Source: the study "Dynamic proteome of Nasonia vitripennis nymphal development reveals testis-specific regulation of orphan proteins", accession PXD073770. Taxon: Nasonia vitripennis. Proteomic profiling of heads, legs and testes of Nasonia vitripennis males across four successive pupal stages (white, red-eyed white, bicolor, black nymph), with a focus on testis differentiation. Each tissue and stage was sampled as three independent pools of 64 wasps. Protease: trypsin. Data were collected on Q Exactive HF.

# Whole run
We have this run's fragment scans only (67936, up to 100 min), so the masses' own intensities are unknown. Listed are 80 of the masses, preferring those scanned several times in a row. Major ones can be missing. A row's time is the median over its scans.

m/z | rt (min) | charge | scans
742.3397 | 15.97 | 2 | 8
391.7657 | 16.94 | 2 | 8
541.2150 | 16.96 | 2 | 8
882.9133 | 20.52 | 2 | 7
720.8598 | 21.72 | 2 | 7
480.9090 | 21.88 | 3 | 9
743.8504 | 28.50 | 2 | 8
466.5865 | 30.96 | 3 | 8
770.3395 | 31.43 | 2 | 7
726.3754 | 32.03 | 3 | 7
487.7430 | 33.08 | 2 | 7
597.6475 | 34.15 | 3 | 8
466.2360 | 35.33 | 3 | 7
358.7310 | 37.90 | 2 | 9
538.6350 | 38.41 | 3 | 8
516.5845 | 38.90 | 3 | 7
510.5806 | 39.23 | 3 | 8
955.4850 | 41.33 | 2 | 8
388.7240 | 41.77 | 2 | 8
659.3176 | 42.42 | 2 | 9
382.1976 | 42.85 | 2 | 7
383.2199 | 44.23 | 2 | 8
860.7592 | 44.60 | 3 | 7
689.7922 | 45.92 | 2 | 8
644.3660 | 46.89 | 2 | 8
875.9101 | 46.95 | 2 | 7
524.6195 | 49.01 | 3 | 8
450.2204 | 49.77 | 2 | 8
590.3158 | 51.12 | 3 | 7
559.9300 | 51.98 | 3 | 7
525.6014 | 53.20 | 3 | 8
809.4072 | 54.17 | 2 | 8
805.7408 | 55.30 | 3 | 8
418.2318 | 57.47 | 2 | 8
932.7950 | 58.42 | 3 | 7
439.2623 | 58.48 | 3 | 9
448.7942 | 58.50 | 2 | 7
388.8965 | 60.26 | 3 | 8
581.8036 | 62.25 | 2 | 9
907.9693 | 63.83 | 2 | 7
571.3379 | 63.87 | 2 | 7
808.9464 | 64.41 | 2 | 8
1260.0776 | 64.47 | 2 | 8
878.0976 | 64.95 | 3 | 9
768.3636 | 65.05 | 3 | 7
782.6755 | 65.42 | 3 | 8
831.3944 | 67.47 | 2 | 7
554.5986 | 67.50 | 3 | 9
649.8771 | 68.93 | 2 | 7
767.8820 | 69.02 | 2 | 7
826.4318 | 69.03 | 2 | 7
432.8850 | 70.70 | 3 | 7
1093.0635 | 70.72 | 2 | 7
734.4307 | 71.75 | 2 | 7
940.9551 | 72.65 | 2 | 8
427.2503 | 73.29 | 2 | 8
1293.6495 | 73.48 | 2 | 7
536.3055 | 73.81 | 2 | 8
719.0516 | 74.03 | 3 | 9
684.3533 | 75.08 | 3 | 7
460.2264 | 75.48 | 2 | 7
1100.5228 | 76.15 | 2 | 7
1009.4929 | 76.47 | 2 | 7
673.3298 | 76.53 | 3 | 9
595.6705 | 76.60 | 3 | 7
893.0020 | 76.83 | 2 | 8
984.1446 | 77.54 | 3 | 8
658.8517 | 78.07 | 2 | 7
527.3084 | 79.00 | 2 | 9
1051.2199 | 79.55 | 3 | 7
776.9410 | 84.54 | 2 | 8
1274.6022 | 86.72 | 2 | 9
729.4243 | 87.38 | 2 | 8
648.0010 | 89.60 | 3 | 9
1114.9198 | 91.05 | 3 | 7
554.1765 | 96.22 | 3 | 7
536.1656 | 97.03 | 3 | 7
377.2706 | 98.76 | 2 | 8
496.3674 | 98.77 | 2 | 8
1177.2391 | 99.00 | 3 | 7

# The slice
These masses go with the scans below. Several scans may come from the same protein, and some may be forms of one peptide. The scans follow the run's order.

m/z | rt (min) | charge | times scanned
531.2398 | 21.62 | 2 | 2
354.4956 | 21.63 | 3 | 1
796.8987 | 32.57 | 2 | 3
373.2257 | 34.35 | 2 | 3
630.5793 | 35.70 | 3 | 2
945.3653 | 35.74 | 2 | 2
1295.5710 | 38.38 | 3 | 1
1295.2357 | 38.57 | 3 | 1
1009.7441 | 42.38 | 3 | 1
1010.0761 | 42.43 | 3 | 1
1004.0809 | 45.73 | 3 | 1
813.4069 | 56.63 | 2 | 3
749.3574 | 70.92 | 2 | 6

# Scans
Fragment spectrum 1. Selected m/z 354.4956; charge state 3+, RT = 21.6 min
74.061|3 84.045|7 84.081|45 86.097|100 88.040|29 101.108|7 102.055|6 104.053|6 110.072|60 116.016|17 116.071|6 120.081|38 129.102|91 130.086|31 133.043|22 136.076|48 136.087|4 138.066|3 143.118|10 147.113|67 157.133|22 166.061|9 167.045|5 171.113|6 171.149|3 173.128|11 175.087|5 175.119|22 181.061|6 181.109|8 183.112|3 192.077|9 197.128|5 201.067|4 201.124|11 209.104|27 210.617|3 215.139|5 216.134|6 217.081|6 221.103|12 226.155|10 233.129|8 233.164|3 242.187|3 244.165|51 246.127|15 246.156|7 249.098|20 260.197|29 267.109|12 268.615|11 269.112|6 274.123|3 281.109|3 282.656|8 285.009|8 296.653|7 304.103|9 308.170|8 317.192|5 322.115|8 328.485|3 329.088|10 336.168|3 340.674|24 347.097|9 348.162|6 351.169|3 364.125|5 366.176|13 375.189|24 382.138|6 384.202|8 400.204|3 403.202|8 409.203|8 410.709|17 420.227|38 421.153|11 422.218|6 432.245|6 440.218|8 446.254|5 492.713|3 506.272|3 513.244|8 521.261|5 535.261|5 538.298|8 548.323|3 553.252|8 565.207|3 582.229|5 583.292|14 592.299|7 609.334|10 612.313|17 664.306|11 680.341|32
Match: DEHPYC[Carbamidomethyl]IK
Match confidence: 99%
Protein: LIM zinc-binding domain-containing protein (A0A7M7Q557)
Peak labels: 74.061 [y1^2] | 84.045 [immonium E-H2O] | 84.081 [immonium K-NH3] | 86.097 [immonium L/I] | 88.040 [a1] | 101.108 [immonium K] | 102.055 [immonium E] | 110.072 [immonium H] | 129.102 [y1-H2O] | 130.086 [y1-NH3] | 133.043 [immonium C(cam)] | 136.076 [immonium Y] | 147.113 [y1] | 210.617 [y3^2] | 217.081 [a2] | 242.187 [y2-H2O] | 260.197 [y2] | 340.674 [y5^2] | 364.125 [b3-H2O] | 382.138 [b3] | 403.202 [y3-NH3] | 409.203 [y6^2] | 420.227 [y3] | 421.153 [int(PYC[Carbamidomethyl])] | 583.292 [y4] | 680.341 [y5]

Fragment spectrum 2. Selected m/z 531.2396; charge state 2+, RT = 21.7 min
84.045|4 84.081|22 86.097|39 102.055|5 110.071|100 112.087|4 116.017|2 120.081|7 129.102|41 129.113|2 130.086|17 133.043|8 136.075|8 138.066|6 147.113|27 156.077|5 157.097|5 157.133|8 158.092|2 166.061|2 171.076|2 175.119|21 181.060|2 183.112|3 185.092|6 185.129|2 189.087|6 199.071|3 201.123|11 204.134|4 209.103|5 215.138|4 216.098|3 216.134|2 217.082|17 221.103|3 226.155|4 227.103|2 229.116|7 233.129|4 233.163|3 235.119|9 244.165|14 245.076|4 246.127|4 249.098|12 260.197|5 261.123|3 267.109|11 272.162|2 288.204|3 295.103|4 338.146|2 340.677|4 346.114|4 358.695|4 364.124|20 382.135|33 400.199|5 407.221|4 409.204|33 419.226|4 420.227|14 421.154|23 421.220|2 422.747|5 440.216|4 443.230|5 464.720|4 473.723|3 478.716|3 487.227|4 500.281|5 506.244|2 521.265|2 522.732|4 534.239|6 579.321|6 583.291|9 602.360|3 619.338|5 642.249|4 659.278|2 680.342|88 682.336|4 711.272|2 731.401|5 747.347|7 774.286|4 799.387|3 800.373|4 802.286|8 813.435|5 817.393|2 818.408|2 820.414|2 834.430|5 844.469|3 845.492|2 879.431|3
Same neutral mass as scan 1, in a different charge state and at about the same time. The peaks in common include that scan's b3, y1, y2, y3, y4, y5, y5^2 and y6^2.
Match: DEHPYC[Carbamidomethyl]IK
Match confidence: 99%
Protein: LIM zinc-binding domain-containing protein (A0A7M7Q557)
Peak labels: 84.045 [immonium E-H2O] | 84.081 [immonium K-NH3] | 86.097 [immonium L/I] | 102.055 [immonium E] | 110.071 [immonium H] | 129.102 [y1-H2O] | 130.086 [y1-NH3] | 133.043 [immonium C(cam)] | 136.075 [immonium Y] | 147.113 [y1] | 217.082 [a2] | 233.129 [int(PY-CO)] | 235.119 [int(HP)] | 245.076 [b2] | 249.098 [int(EH-H2O)] | 260.197 [y2] | 261.123 [int(PY)] | 267.109 [int(EH)] | 340.677 [y5^2] | 364.124 [b3-H2O] | 382.135 [b3] | 409.204 [y6^2] | 420.227 [y3] | 421.154 [int(PYC[Carbamidomethyl])] | 464.720 [y7-H2O^2] | 473.723 [y7^2] | 522.732 [parent-NH3^2] | 534.239 [int(PYC[Carbamidomethyl]I)] | 583.291 [y4] | 642.249 [b5] | 680.342 [y5] | 774.286 [a6] | 800.373 [y6-NH3] | 802.286 [b6] | 817.393 [y6]

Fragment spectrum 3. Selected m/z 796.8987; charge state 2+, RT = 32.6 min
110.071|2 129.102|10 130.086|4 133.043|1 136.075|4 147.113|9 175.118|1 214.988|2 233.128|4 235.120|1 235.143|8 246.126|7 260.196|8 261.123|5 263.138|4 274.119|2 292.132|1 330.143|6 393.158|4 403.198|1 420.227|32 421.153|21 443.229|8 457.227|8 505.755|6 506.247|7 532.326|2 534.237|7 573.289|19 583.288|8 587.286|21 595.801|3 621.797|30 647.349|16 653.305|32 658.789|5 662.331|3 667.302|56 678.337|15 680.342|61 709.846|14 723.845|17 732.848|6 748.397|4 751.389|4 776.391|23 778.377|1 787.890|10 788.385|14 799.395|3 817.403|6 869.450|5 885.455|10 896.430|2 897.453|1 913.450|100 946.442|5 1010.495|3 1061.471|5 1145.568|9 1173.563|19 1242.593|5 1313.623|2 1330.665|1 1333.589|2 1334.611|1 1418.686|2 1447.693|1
Compared with scan 1, the neutral mass is about 531.32 Da heavier. Recurring here: scan 1's y1, y2, y3, y4 and y5. Moved by the same mass: that scan's b3 to 913.450 (b7 here).
Match: YVLRDEHPYC[Carbamidomethyl]IK
Match confidence: 99%
Protein: LIM zinc-binding domain-containing protein (A0A7M7Q557)
Peak labels: 110.071 [immonium H] | 129.102 [y1-H2O] | 130.086 [y1-NH3] | 133.043 [immonium C(cam)] | 136.075 [immonium Y] | 147.113 [y1] | 233.128 [int(PY-CO)] | 235.120 [int(HP)] | 235.143 [a2] | 246.126 [int(C[Carbamidomethyl]I-CO)] | 260.196 [y2] | 261.123 [int(PY)] | 263.138 [b2] | 274.119 [int(C[Carbamidomethyl]I)] | 403.198 [y3-NH3] | 420.227 [y3] | 421.153 [int(PYC[Carbamidomethyl])] | 457.227 [b7^2] | 505.755 [b8^2] | 532.326 [b4] | 534.237 [int(PYC[Carbamidomethyl]I)] | 583.288 [y4] | 587.286 [b9^2] | 647.349 [b5] | 658.789 [b10-NH3^2] | 667.302 [b10^2] | 680.342 [y5] | 723.845 [b11^2] | 748.397 [a6] | 776.391 [b6] | 787.890 [parent-H2O^2] | 788.385 [parent-NH3^2] | 817.403 [y6] | 885.455 [a7] | 896.430 [b7-NH3] | 913.450 [b7] | 946.442 [y7] | 1010.495 [b8] | 1061.471 [y8] | 1145.568 [a9] | 1173.563 [b9] | 1313.623 [y10-NH3] | 1330.665 [y10] | 1333.589 [b10]

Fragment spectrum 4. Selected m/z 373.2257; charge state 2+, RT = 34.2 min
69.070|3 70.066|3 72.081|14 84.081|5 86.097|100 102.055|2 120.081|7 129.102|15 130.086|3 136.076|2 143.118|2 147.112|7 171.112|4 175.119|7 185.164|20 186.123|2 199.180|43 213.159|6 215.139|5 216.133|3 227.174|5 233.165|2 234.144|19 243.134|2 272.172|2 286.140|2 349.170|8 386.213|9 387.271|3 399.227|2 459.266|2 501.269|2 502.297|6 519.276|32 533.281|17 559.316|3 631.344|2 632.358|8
Match: IIGIDSK
Match confidence: 98%
Protein: LIM zinc-binding domain-containing protein (A0A7M7Q557)
Peak labels: 84.081 [immonium K-NH3] | 86.097 [immonium L/I] | 129.102 [y1-H2O] | 130.086 [y1-NH3] | 143.118 [int(IG-CO)] | 147.112 [y1] | 171.112 [int(IG)] | 199.180 [a2] | 216.133 [y2-H2O] | 227.174 [b2] | 234.144 [y2] | 286.140 [int(GID)] | 349.170 [y3] | 501.269 [y5-H2O] | 519.276 [y5] | 632.358 [y6]

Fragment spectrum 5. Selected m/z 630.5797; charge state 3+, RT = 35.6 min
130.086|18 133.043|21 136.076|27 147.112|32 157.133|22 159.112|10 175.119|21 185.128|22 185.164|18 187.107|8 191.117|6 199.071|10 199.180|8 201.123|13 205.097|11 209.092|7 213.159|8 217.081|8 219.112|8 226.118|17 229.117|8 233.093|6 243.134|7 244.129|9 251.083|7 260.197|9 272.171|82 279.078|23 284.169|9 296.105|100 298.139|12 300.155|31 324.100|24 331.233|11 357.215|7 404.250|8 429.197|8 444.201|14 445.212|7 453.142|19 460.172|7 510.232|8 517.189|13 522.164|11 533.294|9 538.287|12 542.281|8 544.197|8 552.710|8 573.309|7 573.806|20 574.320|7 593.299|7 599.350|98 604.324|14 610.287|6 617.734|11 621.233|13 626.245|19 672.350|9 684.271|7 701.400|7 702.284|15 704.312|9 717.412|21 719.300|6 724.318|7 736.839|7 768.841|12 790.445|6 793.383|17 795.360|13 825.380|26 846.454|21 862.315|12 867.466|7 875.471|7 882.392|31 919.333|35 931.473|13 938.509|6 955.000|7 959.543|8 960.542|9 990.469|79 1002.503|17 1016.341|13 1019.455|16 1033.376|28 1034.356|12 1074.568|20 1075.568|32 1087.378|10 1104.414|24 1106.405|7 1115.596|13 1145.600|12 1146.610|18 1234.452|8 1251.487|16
Match: C[Carbamidomethyl]YESVFANGC[Carbamidomethyl]EEC[Carbamidomethyl]HK
Match confidence: 99%
Protein: LIM zinc-binding domain-containing protein (A0A7M7Q557)
Peak labels: 130.086 [y1-NH3] | 133.043 [a1] | 136.076 [immonium Y] | 147.112 [y1] | 284.169 [y2] | 296.105 [a2] | 324.100 [b2] | 444.201 [y3] | 453.142 [b3] | 460.172 [y7^2] | 517.189 [y8^2] | 522.164 [b4-H2O] | 544.197 [y9-NH3^2] | 552.710 [y9^2] | 617.734 [y10-NH3^2] | 621.233 [b5-H2O] | 626.245 [y10^2] | 684.271 [y5-H2O] | 702.284 [y5] | 719.300 [y12^2] | 862.315 [y6] | 919.333 [y7] | 1016.341 [y8-NH3] | 1033.376 [y8] | 1087.378 [y9-NH3] | 1104.414 [y9] | 1234.452 [y10-NH3] | 1251.487 [y10]
Likely interfering peptide: IADLELAEKEK, charge 2, m/z 629.85; its peaks: 185.128 [b2] | 300.155 [b3] | 404.250 [y3] | 533.294 [y4] | 542.281 [b5] | 604.324 [y5] | 717.412 [y6] | 846.454 [y7] | 959.543 [y8] | 1074.568 [y9] | 1145.600 [y10]

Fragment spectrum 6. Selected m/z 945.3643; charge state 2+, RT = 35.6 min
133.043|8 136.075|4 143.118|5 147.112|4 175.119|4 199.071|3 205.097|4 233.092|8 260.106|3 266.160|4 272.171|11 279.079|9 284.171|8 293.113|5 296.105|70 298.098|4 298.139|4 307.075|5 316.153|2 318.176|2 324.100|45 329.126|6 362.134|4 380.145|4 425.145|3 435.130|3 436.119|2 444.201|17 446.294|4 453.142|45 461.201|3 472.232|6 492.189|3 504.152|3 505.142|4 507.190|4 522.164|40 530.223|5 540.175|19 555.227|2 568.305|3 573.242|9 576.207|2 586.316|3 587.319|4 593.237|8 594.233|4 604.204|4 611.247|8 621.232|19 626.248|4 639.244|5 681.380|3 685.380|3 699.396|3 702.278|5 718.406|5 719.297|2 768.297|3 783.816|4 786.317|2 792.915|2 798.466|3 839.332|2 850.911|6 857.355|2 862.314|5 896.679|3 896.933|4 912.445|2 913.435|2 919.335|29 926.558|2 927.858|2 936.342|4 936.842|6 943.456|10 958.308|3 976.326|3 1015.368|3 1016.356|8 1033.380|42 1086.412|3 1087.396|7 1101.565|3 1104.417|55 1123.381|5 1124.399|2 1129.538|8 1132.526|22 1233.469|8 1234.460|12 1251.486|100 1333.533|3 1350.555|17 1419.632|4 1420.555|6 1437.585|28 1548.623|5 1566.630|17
The same neutral mass as scan 5, at another charge and at about the same time. The peaks in common include scan 5's y3, y6, y7, y8, y9, y10, y10^2 and y12^2.
Match: C[Carbamidomethyl]YESVFANGC[Carbamidomethyl]EEC[Carbamidomethyl]HK
Match confidence: 99%
Protein: LIM zinc-binding domain-containing protein (A0A7M7Q557)
Peak labels: 133.043 [a1] | 136.075 [immonium Y] | 147.112 [y1] | 266.160 [y2-H2O] | 284.171 [y2] | 293.113 [int(YE)] | 296.105 [a2] | 298.098 [int(C[Carbamidomethyl]H)] | 324.100 [b2] | 362.134 [int(YES-H2O)] | 380.145 [int(YES)] | 425.145 [a3] | 435.130 [b3-H2O] | 444.201 [y3] | 453.142 [b3] | 522.164 [b4-H2O] | 540.175 [b4] | 555.227 [y4-H2O] | 573.242 [y4] | 611.247 [a5] | 621.232 [b5-H2O] | 626.248 [y10^2] | 639.244 [b5] | 719.297 [y12^2] | 768.297 [b6-H2O] | 783.816 [y13^2] | 786.317 [b6] | 839.332 [b7-H2O] | 857.355 [b7] | 862.314 [y6] | 919.335 [y7] | 936.842 [parent-NH3^2] | 1015.368 [y8-H2O] | 1016.356 [y8-NH3] | 1033.380 [y8] | 1086.412 [y9-H2O] | 1087.396 [y9-NH3] | 1104.417 [y9] | 1233.469 [y10-H2O] | 1234.460 [y10-NH3] | 1251.486 [y10] | 1333.533 [y11-NH3] | 1350.555 [y11] | 1420.555 [y12-NH3] | 1437.585 [y12] | 1548.623 [y13-H2O] | 1566.630 [y13]

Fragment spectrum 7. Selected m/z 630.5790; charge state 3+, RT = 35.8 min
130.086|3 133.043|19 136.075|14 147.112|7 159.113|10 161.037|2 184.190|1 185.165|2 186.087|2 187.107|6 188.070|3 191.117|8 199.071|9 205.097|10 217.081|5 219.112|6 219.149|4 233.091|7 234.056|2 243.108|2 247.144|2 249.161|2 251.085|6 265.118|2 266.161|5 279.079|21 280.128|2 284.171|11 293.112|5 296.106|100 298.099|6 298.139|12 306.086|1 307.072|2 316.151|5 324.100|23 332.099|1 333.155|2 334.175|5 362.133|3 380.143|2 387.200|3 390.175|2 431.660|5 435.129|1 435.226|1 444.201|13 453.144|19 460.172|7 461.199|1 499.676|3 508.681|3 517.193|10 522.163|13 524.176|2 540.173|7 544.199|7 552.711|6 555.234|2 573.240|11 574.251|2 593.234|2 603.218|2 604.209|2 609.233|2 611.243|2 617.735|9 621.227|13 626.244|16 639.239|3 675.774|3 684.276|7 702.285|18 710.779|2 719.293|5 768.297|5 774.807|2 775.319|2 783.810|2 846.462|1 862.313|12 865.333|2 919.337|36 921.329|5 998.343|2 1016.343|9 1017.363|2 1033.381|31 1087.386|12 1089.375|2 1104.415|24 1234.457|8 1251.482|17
The same neutral mass as scan 6, at another charge and at about the same time. Recurring here: scan 6's y6, y7, y8, y9, y10, y10^2, y12^2 and y13^2.
Match: C[Carbamidomethyl]YESVFANGC[Carbamidomethyl]EEC[Carbamidomethyl]HK
Match confidence: 99%
Protein: LIM zinc-binding domain-containing protein (A0A7M7Q557)
Peak labels: 130.086 [y1-NH3] | 133.043 [a1] | 136.075 [immonium Y] | 147.112 [y1] | 159.113 [int(SV-CO)] | 186.087 [int(AN)] | 187.107 [int(SV)] | 191.117 [int(FA-CO)] | 199.071 [int(ES-H2O)] | 217.081 [int(ES)] | 219.112 [int(FA)] | 219.149 [int(VF-CO)] | 243.108 [int(ANG)] | 247.144 [int(VF)] | 265.118 [int(YE-CO)] | 266.161 [y2-H2O] | 284.171 [y2] | 293.112 [int(YE)] | 296.106 [a2] | 298.139 [int(ESV-H2O)] | 306.086 [b2-H2O] | 316.151 [int(ESV)] | 324.100 [b2] | 332.099 [int(NGC[Carbamidomethyl])] | 333.155 [int(FAN)] | 334.175 [int(SVF)] | 362.133 [int(YES-H2O)] | 380.143 [int(YES)] | 390.175 [int(FANG)] | 431.660 [y6^2] | 435.129 [b3-H2O] | 444.201 [y3] | 453.144 [b3] | 460.172 [y7^2] | 508.681 [y8-NH3^2] | 517.193 [y8^2] | 522.163 [b4-H2O] | 540.173 [b4] | 544.199 [y9-NH3^2] | 552.711 [y9^2] | 555.234 [y4-H2O] | 573.240 [y4] | 611.243 [a5] | 617.735 [y10-NH3^2] | 621.227 [b5-H2O] | 626.244 [y10^2] | 639.239 [b5] | 675.774 [y11^2] | 684.276 [y5-H2O] | 702.285 [y5] | 710.779 [y12-NH3^2] | 719.293 [y12^2] | 768.297 [b6-H2O] | 774.807 [y13-H2O^2] | 783.810 [y13^2] | 862.313 [y6] | 919.337 [y7] | 1016.343 [y8-NH3] | 1033.381 [y8] | 1087.386 [y9-NH3] | 1104.415 [y9] | 1234.457 [y10-NH3] | 1251.482 [y10]

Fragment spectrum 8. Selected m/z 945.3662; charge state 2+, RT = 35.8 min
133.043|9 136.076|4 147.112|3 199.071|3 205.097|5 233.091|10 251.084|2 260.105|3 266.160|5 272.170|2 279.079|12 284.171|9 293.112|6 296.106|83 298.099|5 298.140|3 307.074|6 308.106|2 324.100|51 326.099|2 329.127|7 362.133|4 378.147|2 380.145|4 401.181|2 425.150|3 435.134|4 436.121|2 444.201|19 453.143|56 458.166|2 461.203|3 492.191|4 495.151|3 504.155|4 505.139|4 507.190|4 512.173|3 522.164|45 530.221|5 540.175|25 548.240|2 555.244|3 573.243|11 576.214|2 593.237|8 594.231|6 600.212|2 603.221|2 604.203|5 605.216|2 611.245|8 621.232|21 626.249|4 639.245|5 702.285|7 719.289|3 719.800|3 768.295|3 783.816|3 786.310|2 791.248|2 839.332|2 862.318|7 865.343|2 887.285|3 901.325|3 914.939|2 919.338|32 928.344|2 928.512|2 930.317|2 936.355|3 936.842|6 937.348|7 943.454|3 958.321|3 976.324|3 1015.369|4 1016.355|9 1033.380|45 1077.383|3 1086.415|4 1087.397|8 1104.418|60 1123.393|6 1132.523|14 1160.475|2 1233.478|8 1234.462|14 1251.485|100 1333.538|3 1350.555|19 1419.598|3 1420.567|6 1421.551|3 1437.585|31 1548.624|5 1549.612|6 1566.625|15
Same neutral mass as scan 5, in a different charge state and at about the same time. Recurring here: scan 5's y5, y6, y7, y8, y9, y10, y10^2 and y12^2.
Match: C[Carbamidomethyl]YESVFANGC[Carbamidomethyl]EEC[Carbamidomethyl]HK
Match confidence: 99%
Protein: LIM zinc-binding domain-containing protein (A0A7M7Q557)
Peak labels: 133.043 [a1] | 136.076 [immonium Y] | 147.112 [y1] | 266.160 [y2-H2O] | 284.171 [y2] | 293.112 [int(YE)] | 296.106 [a2] | 298.099 [int(C[Carbamidomethyl]H)] | 324.100 [b2] | 362.133 [int(YES-H2O)] | 380.145 [int(YES)] | 425.150 [a3] | 435.134 [b3-H2O] | 444.201 [y3] | 453.143 [b3] | 522.164 [b4-H2O] | 540.175 [b4] | 573.243 [y4] | 611.245 [a5] | 621.232 [b5-H2O] | 626.249 [y10^2] | 639.245 [b5] | 702.285 [y5] | 719.289 [y12^2] | 768.295 [b6-H2O] | 783.816 [y13^2] | 786.310 [b6] | 839.332 [b7-H2O] | 862.318 [y6] | 865.343 [y14^2] | 901.325 [y7-H2O] | 919.338 [y7] | 936.355 [parent-H2O^2] | 936.842 [parent-NH3^2] | 937.348 [parent-NH3^2 M+1] | 1015.369 [y8-H2O] | 1016.355 [y8-NH3] | 1033.380 [y8] | 1086.415 [y9-H2O] | 1087.397 [y9-NH3] | 1104.418 [y9] | 1233.478 [y10-H2O] | 1234.462 [y10-NH3] | 1251.485 [y10] | 1333.538 [y11-NH3] | 1350.555 [y11] | 1420.567 [y12-NH3] | 1437.585 [y12] | 1548.624 [y13-H2O] | 1549.612 [y13-NH3] | 1566.625 [y13]

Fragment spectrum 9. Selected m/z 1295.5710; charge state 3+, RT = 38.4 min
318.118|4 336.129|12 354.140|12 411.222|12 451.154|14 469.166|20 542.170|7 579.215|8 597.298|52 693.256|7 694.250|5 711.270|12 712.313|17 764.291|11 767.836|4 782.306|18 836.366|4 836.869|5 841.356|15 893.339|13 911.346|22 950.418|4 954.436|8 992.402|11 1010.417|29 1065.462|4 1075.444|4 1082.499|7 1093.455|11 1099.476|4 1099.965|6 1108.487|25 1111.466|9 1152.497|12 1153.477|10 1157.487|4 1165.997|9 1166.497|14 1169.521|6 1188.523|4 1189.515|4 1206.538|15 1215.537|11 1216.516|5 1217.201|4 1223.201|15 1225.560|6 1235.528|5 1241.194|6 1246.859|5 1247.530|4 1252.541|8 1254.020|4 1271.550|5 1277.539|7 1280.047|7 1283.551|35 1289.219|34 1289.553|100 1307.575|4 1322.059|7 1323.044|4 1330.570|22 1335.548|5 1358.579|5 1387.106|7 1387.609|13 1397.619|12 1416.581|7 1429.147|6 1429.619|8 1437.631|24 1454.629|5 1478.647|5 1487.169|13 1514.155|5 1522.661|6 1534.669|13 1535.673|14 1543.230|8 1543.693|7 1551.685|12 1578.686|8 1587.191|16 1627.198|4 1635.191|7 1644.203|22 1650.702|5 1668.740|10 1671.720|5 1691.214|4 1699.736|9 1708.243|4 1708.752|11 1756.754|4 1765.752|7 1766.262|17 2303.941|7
Match: ESHDQNAEVTITEVDSTQNNHHNNSGAIEDGEYTK picked at isotope +1
Match confidence: 99%
Protein: LIM zinc-binding domain-containing protein (A0A7M7Q557)
Peak labels: 336.129 [b3-H2O] | 354.140 [b3] | 411.222 [y3] | 451.154 [b4-H2O] | 469.166 [b4] | 579.215 [b5-H2O] | 597.298 [y5] | 693.256 [b6-H2O] | 694.250 [b6-NH3] | 711.270 [b6] | 712.313 [y6] | 764.291 [b7-H2O] | 767.836 [y14^2] | 782.306 [b7] | 836.366 [y15^2] | 836.869 [y15^2 M+1] | 841.356 [y7] | 893.339 [b8-H2O] | 911.346 [b8] | 950.418 [y17^2] | 954.436 [y8] | 992.402 [b9-H2O] | 1010.417 [b9] | 1065.462 [y10-NH3] | 1082.499 [y10] | 1093.455 [b10-H2O] | 1099.476 [y20-H2O^2] | 1099.965 [y20-NH3^2] | 1108.487 [y20^2] | 1111.466 [b10] | 1152.497 [y11-NH3] | 1157.487 [y21-NH3^2] | 1165.997 [y21^2] | 1166.497 [b21-H2O^2] | 1169.521 [y11] | 1206.538 [b11-H2O] | 1215.537 [y22^2] | 1223.201 [y33^3] | 1235.528 [b22-NH3^2] | 1271.550 [y23-NH3^2] | 1280.047 [y23^2] | 1283.551 [y12] | 1289.219 [parent-H2O^3] | 1289.553 [parent-NH3^3] | 1307.575 [b12-H2O] | 1322.059 [y24-NH3^2] | 1330.570 [y24^2] | 1387.106 [y25^2] | 1387.609 [y25^2 M+1] | 1397.619 [y13] | 1429.147 [y26-NH3^2] | 1437.631 [y26^2] | 1454.629 [b13] | 1478.647 [y27-NH3^2] | 1487.169 [y27^2] | 1534.669 [y14] | 1535.673 [b14-H2O] | 1551.685 [y28^2] | 1578.686 [y29-NH3^2] | 1587.191 [y29^2] | 1635.191 [b30-H2O^2] | 1644.203 [b30^2] | 1650.702 [b15-H2O] | 1668.740 [b15] | 1671.720 [y15] | 1699.736 [y31-NH3^2] | 1708.243 [y31^2] | 1708.752 [y31^2 M+1] | 1756.754 [y32-H2O^2] | 1765.752 [y32^2] | 1766.262 [y32^2 M+1]

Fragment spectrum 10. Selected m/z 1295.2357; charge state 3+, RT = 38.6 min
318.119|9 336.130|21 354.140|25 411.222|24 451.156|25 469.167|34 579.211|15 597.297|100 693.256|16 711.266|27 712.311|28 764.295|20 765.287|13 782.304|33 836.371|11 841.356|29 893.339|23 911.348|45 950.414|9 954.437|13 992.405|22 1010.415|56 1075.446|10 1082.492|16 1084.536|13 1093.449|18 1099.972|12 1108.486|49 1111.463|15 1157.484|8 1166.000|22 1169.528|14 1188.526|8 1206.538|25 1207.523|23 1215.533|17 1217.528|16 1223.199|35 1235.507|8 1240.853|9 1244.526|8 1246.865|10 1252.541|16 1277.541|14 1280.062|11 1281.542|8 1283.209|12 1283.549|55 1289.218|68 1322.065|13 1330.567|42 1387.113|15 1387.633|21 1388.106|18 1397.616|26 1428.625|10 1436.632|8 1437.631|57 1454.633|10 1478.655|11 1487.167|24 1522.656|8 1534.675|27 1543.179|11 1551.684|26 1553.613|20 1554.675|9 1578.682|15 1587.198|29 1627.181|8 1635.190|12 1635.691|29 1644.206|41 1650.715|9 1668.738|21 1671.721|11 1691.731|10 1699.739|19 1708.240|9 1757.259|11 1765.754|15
Match: ESHDQNAEVTITEVDSTQNNHHNNSGAIEDGEYTK
Match confidence: 99%
Protein: LIM zinc-binding domain-containing protein (A0A7M7Q557)
Peak labels: 336.130 [b3-H2O] | 354.140 [b3] | 411.222 [y3] | 451.156 [b4-H2O] | 469.167 [b4] | 579.211 [b5-H2O] | 693.256 [b6-H2O] | 711.266 [b6] | 712.311 [y6] | 764.295 [b7-H2O] | 765.287 [b7-NH3] | 782.304 [b7] | 836.371 [y15^2] | 841.356 [y7] | 893.339 [b8-H2O] | 911.348 [b8] | 950.414 [y17^2] | 954.437 [y8] | 992.405 [b9-H2O] | 1010.415 [b9] | 1082.492 [y10] | 1093.449 [b10-H2O] | 1099.972 [y20-NH3^2] | 1108.486 [y20^2] | 1111.463 [b10] | 1157.484 [y21-NH3^2] | 1166.000 [y21^2] | 1169.528 [y11] | 1206.538 [b11-H2O] | 1207.523 [b11-NH3] | 1215.533 [y22^2] | 1223.199 [y33^3] | 1235.507 [b22-NH3^2] | 1280.062 [y23^2] | 1289.218 [parent-H2O^3] | 1322.065 [y24-NH3^2] | 1330.567 [y24^2] | 1387.113 [y25^2] | 1397.616 [y13] | 1428.625 [y26-H2O^2] | 1436.632 [b13-H2O] | 1437.631 [y26^2] | 1454.633 [b13] | 1478.655 [y27-NH3^2] | 1487.167 [y27^2] | 1534.675 [y14] | 1543.179 [y28-NH3^2] | 1551.684 [y28^2] | 1578.682 [y29-NH3^2] | 1587.198 [y29^2] | 1635.190 [b30-H2O^2] | 1635.691 [b30-NH3^2] | 1644.206 [b30^2] | 1650.715 [b15-H2O] | 1668.738 [b15] | 1671.721 [y15] | 1699.739 [y31-NH3^2] | 1708.240 [y31^2] | 1757.259 [y32-NH3^2] | 1765.754 [y32^2]

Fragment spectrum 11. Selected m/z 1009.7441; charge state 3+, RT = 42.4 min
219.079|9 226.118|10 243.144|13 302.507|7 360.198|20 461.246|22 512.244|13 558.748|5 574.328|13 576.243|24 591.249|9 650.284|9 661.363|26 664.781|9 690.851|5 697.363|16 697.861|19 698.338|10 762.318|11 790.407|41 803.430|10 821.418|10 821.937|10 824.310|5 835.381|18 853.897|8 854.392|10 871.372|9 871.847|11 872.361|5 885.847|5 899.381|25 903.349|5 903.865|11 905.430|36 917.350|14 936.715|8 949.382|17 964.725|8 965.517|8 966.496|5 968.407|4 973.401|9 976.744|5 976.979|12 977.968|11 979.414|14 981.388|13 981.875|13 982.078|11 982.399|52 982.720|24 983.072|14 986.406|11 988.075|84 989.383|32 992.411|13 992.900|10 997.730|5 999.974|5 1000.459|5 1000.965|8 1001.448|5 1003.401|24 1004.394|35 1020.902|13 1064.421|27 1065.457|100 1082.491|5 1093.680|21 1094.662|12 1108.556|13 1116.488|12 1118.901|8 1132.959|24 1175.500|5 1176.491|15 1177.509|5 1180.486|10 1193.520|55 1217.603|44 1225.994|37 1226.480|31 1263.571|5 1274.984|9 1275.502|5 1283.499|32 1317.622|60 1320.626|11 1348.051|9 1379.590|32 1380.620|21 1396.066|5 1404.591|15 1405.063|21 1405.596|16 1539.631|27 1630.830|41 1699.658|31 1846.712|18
Match: AM[Oxidation]NKDWHSGHFC[Carbamidomethyl]C[Carbamidomethyl]WQC[Carbamidomethyl]DESLTGQR picked at isotope +1
Match confidence: 99%
Protein: LIM zinc-binding domain-containing protein (A0A7M7Q557)
Peak labels: 219.079 [b2] | 243.144 [int(NK)] | 360.198 [y3] | 461.246 [y4] | 512.244 [b5-CH4SO] | 574.328 [y5] | 576.243 [b5] | 661.363 [y6] | 762.318 [b6] | 790.407 [y7] | 824.310 [b13^2] | 835.381 [b7-CH4SO] | 899.381 [b7] | 905.430 [y8] | 917.350 [b14^2] | 936.715 [y22^3] | 968.407 [b8-H2O] | 981.388 [b15^2] | 986.406 [b8] | 988.075 [parent-CH4SO^3] | 992.411 [y15^2] | 1003.401 [parent-H2O^3] | 1020.902 [y16^2] | 1064.421 [y17^2] | 1065.457 [y9] | 1116.488 [b10-CH4SO] | 1118.901 [b17^2] | 1132.959 [y18^2] | 1175.500 [y10-H2O] | 1176.491 [y10-NH3] | 1180.486 [b10] | 1193.520 [y10] | 1225.994 [y19^2] | 1274.984 [b20-NH3^2] | 1283.499 [b20^2] | 1379.590 [y11] | 1396.066 [y22-NH3^2] | 1404.591 [y22^2] | 1539.631 [y12] | 1699.658 [y13] | 1846.712 [y14]

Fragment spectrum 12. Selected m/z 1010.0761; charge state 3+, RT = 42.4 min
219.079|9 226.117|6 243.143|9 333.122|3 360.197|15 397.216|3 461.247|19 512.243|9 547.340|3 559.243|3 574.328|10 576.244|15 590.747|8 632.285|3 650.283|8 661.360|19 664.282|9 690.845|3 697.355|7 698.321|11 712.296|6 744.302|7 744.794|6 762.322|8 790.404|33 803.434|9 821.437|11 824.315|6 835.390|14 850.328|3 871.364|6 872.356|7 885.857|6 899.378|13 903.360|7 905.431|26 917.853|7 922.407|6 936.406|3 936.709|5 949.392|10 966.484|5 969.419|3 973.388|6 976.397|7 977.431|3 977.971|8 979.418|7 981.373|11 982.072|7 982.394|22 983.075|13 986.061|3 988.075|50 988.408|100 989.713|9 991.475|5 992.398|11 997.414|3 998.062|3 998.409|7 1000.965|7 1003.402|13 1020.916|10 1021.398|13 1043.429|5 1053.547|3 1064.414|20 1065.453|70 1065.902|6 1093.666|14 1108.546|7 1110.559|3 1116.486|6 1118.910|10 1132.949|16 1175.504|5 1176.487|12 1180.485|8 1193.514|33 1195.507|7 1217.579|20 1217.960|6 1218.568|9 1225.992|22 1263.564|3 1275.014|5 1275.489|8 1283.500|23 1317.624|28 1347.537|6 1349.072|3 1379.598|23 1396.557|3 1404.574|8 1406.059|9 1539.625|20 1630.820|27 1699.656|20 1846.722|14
Match: AM[Oxidation]NKDWHSGHFC[Carbamidomethyl]C[Carbamidomethyl]WQC[Carbamidomethyl]DESLTGQR picked at isotope +2
Match confidence: 99%
Protein: LIM zinc-binding domain-containing protein (A0A7M7Q557)
Peak labels: 219.079 [b2] | 243.143 [int(NK)] | 333.122 [b3] | 360.197 [y3] | 397.216 [b4-CH4SO] | 461.247 [y4] | 512.243 [b5-CH4SO] | 574.328 [y5] | 576.244 [b5] | 590.747 [b10^2] | 661.360 [y6] | 664.282 [b11^2] | 698.321 [b6-CH4SO] | 744.302 [b12^2] | 762.322 [b6] | 790.404 [y7] | 824.315 [b13^2] | 850.328 [y13^2] | 899.378 [b7] | 905.431 [y8] | 922.407 [b8-CH4SO] | 981.373 [b15^2] | 988.075 [parent-CH4SO^3] | 988.408 [parent-CH4SO^3 M+1] | 992.398 [y15^2] | 1003.402 [parent-H2O^3] | 1020.916 [y16^2] | 1043.429 [b9] | 1064.414 [y17^2] | 1065.453 [y9] | 1116.486 [b10-CH4SO] | 1118.910 [b17^2] | 1132.949 [y18^2] | 1175.504 [y10-H2O] | 1176.487 [y10-NH3] | 1180.485 [b10] | 1193.514 [y10] | 1217.960 [b19-H2O^2] | 1225.992 [y19^2] | 1263.564 [b11-CH4SO] | 1283.500 [b20^2] | 1347.537 [y21^2] | 1379.598 [y11] | 1404.574 [y22^2] | 1539.625 [y12] | 1699.656 [y13] | 1846.722 [y14]

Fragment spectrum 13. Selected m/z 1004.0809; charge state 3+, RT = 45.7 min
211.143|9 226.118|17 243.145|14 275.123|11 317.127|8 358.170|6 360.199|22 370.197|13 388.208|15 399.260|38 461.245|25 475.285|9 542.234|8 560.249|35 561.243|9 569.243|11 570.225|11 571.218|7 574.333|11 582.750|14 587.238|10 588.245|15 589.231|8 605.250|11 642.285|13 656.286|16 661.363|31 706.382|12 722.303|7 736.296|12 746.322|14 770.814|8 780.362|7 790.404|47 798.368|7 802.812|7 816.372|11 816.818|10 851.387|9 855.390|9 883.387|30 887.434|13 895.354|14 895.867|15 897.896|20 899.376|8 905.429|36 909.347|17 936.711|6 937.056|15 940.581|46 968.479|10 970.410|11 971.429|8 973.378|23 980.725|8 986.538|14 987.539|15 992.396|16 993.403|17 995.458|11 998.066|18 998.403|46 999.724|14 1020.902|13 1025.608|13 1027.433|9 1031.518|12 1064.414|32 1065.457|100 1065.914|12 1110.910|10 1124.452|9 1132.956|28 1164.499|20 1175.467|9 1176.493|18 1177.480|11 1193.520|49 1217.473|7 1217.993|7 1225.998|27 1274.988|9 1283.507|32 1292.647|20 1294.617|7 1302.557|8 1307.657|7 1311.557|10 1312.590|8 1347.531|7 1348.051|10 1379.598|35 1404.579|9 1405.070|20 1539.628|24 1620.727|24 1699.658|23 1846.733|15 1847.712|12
Match: AMNKDWHSGHFC[Carbamidomethyl]C[Carbamidomethyl]WQC[Carbamidomethyl]DESLTGQR
Match confidence: 99%
Protein: LIM zinc-binding domain-containing protein (A0A7M7Q557)
Peak labels: 243.145 [int(NK)] | 317.127 [b3] | 358.170 [int(NKD)] | 360.199 [y3] | 461.245 [y4] | 542.234 [b5-H2O] | 560.249 [b5] | 574.333 [y5] | 582.750 [b10^2] | 656.286 [b11^2] | 661.363 [y6] | 736.296 [b12^2] | 746.322 [b6] | 790.404 [y7] | 855.390 [a7] | 883.387 [b7] | 887.434 [y8-H2O] | 905.429 [y8] | 909.347 [b14^2] | 970.410 [b8] | 973.378 [b15^2] | 992.396 [y15^2] | 998.066 [parent-H2O^3] | 998.403 [parent-NH3^3] | 1020.902 [y16^2] | 1027.433 [b9] | 1064.414 [y17^2] | 1065.457 [y9] | 1110.910 [b17^2] | 1124.452 [y18-NH3^2] | 1132.956 [y18^2] | 1164.499 [b10] | 1176.493 [y10-NH3] | 1193.520 [y10] | 1217.473 [y19-NH3^2] | 1225.998 [y19^2] | 1274.988 [y20-NH3^2] | 1283.507 [y20^2] | 1311.557 [b11] | 1347.531 [y21^2] | 1379.598 [y11] | 1404.579 [y22^2] | 1405.070 [y22^2 M+1] | 1539.628 [y12] | 1699.658 [y13] | 1846.733 [y14]

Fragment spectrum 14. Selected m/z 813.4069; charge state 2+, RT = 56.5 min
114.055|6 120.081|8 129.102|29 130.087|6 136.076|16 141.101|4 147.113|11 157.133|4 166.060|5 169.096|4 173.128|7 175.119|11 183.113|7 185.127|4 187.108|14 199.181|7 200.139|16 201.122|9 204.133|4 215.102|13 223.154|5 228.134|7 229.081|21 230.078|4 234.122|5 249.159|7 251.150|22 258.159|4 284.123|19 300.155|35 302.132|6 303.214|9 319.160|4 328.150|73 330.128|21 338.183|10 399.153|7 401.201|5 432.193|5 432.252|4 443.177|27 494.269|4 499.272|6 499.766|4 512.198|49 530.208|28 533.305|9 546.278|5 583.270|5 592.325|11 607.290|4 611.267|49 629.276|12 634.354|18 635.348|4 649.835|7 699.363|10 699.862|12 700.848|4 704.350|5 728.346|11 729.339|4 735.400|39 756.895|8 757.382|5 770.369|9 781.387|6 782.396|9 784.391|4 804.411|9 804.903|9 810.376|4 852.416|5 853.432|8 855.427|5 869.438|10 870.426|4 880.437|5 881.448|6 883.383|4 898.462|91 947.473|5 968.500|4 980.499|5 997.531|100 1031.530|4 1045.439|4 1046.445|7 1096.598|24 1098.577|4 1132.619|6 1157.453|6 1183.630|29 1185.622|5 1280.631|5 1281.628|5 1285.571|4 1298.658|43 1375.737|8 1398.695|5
Match: [Acetyl]-ADVDSVVYTTTERK
Match confidence: 99%
Protein: LIM zinc-binding domain-containing protein (A0A7M7Q557)
Peak labels: 114.055 [b1] | 129.102 [y1-H2O] | 130.087 [y1-NH3] | 136.076 [immonium Y] | 147.113 [y1] | 169.096 [int(SV-H2O)] | 187.108 [int(SV)] | 215.102 [int(DV)] | 229.081 [b2] | 284.123 [int(VDS-H2O)] | 300.155 [a3] | 302.132 [int(VDS)] | 303.214 [y2] | 328.150 [b3] | 330.128 [int(DVD)] | 401.201 [int(VDSV)] | 432.252 [y3] | 443.177 [b4] | 499.272 [y8^2] | 512.198 [b5-H2O] | 530.208 [b5] | 533.305 [y4] | 592.325 [y10^2] | 611.267 [b6-H2O] | 629.276 [b6] | 634.354 [y5] | 649.835 [y11^2] | 699.363 [y12^2] | 699.862 [y12^2 M+1] | 728.346 [b7] | 735.400 [y6] | 898.462 [y7] | 980.499 [y8-NH3] | 997.531 [y8] | 1096.598 [y9] | 1183.630 [y10] | 1281.628 [y11-NH3] | 1298.658 [y11]

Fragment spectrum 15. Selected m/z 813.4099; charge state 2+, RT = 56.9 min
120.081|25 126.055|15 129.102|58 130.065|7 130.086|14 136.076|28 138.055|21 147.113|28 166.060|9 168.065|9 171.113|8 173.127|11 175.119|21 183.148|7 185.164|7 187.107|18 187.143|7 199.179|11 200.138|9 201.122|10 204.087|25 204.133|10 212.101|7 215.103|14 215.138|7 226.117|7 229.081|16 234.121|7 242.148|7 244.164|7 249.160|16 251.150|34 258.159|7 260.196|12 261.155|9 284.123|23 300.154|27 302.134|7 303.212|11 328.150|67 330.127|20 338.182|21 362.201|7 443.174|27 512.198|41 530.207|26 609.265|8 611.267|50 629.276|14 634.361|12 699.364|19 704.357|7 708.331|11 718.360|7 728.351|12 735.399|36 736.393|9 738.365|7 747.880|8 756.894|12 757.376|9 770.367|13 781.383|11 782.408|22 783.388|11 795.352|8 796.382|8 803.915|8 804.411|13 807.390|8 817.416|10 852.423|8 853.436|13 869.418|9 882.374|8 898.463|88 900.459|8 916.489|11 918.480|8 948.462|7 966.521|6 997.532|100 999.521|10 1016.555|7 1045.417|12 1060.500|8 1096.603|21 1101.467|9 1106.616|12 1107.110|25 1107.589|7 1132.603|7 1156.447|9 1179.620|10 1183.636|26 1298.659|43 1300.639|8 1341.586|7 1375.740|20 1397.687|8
Same precursor as scan 14 and at about the same time. Recurring here: scan 14's y5, y6, y7, y8, y9, y10, y11 and y12^2.
Match: [Acetyl]-ADVDSVVYTTTERK
Match confidence: 90%
Protein: LIM zinc-binding domain-containing protein (A0A7M7Q557)
Peak labels: 129.102 [y1-H2O] | 130.086 [y1-NH3] | 136.076 [immonium Y] | 147.113 [y1] | 187.107 [int(SV)] | 215.103 [int(DV)] | 229.081 [b2] | 284.123 [int(VDS-H2O)] | 300.154 [a3] | 302.134 [int(VDS)] | 303.212 [y2] | 328.150 [b3] | 330.127 [int(DVD)] | 443.174 [b4] | 512.198 [b5-H2O] | 530.207 [b5] | 611.267 [b6-H2O] | 629.276 [b6] | 634.361 [y5] | 699.364 [y12^2] | 718.360 [y6-NH3] | 728.351 [b7] | 735.399 [y6] | 747.880 [y13-H2O^2] | 756.894 [y13^2] | 804.411 [parent-H2O^2] | 898.463 [y7] | 997.532 [y8] | 1096.603 [y9] | 1183.636 [y10] | 1298.659 [y11]

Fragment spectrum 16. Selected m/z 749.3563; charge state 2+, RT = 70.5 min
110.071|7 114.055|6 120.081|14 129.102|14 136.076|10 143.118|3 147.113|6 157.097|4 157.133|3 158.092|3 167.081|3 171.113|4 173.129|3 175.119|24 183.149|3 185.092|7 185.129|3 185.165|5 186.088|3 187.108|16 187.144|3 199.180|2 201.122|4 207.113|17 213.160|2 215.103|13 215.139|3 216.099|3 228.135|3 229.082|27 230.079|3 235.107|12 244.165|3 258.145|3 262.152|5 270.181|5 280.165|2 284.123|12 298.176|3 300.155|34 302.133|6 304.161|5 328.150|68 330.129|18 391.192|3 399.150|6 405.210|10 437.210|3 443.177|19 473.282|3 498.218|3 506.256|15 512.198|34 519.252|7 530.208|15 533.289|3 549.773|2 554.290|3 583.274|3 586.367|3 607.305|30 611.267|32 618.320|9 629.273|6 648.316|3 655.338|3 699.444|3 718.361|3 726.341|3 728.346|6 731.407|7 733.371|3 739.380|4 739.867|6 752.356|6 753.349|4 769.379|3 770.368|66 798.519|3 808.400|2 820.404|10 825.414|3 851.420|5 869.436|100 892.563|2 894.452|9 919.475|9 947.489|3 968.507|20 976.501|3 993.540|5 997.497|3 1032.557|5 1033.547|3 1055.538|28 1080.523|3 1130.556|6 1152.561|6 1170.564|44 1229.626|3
Compared with scan 14, the neutral mass is about 128.10 Da lighter. The peaks in common include scan 14's b1, b2, b3, b4, b5, b6 and b7. Moved by the same mass: scan 14's y2 to 175.119 (y1 here), y4 to 405.210 (y3 here), y5 to 506.256 (y4 here), y6 to 607.305 (y5 here), y7 to 770.368 (y6 here).
Match: [Acetyl]-ADVDSVVYTTTER
Match confidence: 99%
Protein: LIM zinc-binding domain-containing protein (A0A7M7Q557)
Peak labels: 114.055 [b1] | 136.076 [immonium Y] | 158.092 [y1-NH3] | 175.119 [y1] | 187.108 [int(SV)] | 215.103 [int(DV)] | 229.082 [b2] | 284.123 [int(VDS-H2O)] | 300.155 [a3] | 302.133 [int(VDS)] | 304.161 [y2] | 328.150 [b3] | 330.129 [int(DVD)] | 405.210 [y3] | 443.177 [b4] | 506.256 [y4] | 512.198 [b5-H2O] | 530.208 [b5] | 607.305 [y5] | 611.267 [b6-H2O] | 629.273 [b6] | 728.346 [b7] | 752.356 [y6-H2O] | 770.368 [y6] | 851.420 [y7-H2O] | 869.436 [y7] | 968.507 [y8] | 1055.538 [y9] | 1152.561 [y10-H2O] | 1170.564 [y10]

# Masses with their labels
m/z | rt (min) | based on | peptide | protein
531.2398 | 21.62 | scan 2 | DEHPYC[Carbamidomethyl]IK | LIM zinc-binding domain-containing protein (A0A7M7Q557)
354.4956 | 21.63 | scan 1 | DEHPYC[Carbamidomethyl]IK | LIM zinc-binding domain-containing protein (A0A7M7Q557)
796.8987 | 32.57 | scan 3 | YVLRDEHPYC[Carbamidomethyl]IK | LIM zinc-binding domain-containing protein (A0A7M7Q557)
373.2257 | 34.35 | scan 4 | IIGIDSK | LIM zinc-binding domain-containing protein (A0A7M7Q557)
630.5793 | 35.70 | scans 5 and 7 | C[Carbamidomethyl]YESVFANGC[Carbamidomethyl]EEC[Carbamidomethyl]HK | LIM zinc-binding domain-containing protein (A0A7M7Q557)
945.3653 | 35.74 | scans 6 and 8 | C[Carbamidomethyl]YESVFANGC[Carbamidomethyl]EEC[Carbamidomethyl]HK | LIM zinc-binding domain-containing protein (A0A7M7Q557)
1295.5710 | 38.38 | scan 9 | ESHDQNAEVTITEVDSTQNNHHNNSGAIEDGEYTK picked at isotope +1 | LIM zinc-binding domain-containing protein (A0A7M7Q557)
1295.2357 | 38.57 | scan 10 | ESHDQNAEVTITEVDSTQNNHHNNSGAIEDGEYTK | LIM zinc-binding domain-containing protein (A0A7M7Q557)
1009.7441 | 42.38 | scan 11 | AM[Oxidation]NKDWHSGHFC[Carbamidomethyl]C[Carbamidomethyl]WQC[Carbamidomethyl]DESLTGQR picked at isotope +1 | LIM zinc-binding domain-containing protein (A0A7M7Q557)
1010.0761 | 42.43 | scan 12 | AM[Oxidation]NKDWHSGHFC[Carbamidomethyl]C[Carbamidomethyl]WQC[Carbamidomethyl]DESLTGQR picked at isotope +2 | LIM zinc-binding domain-containing protein (A0A7M7Q557)
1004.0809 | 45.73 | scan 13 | AMNKDWHSGHFC[Carbamidomethyl]C[Carbamidomethyl]WQC[Carbamidomethyl]DESLTGQR | LIM zinc-binding domain-containing protein (A0A7M7Q557)
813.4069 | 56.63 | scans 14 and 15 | [Acetyl]-ADVDSVVYTTTERK | LIM zinc-binding domain-containing protein (A0A7M7Q557)
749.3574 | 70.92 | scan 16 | [Acetyl]-ADVDSVVYTTTER | LIM zinc-binding domain-containing protein (A0A7M7Q557)

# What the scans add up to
- Scans 1, 2, 3, 4, 5, 6, 7, 8, 9, 10, 11, 12, 13, 14, 15 and 16: 8 peptides of LIM zinc-binding domain-containing protein (A0A7M7Q557). These scans cover residues 2-15 and 27-119 of its 348 residues.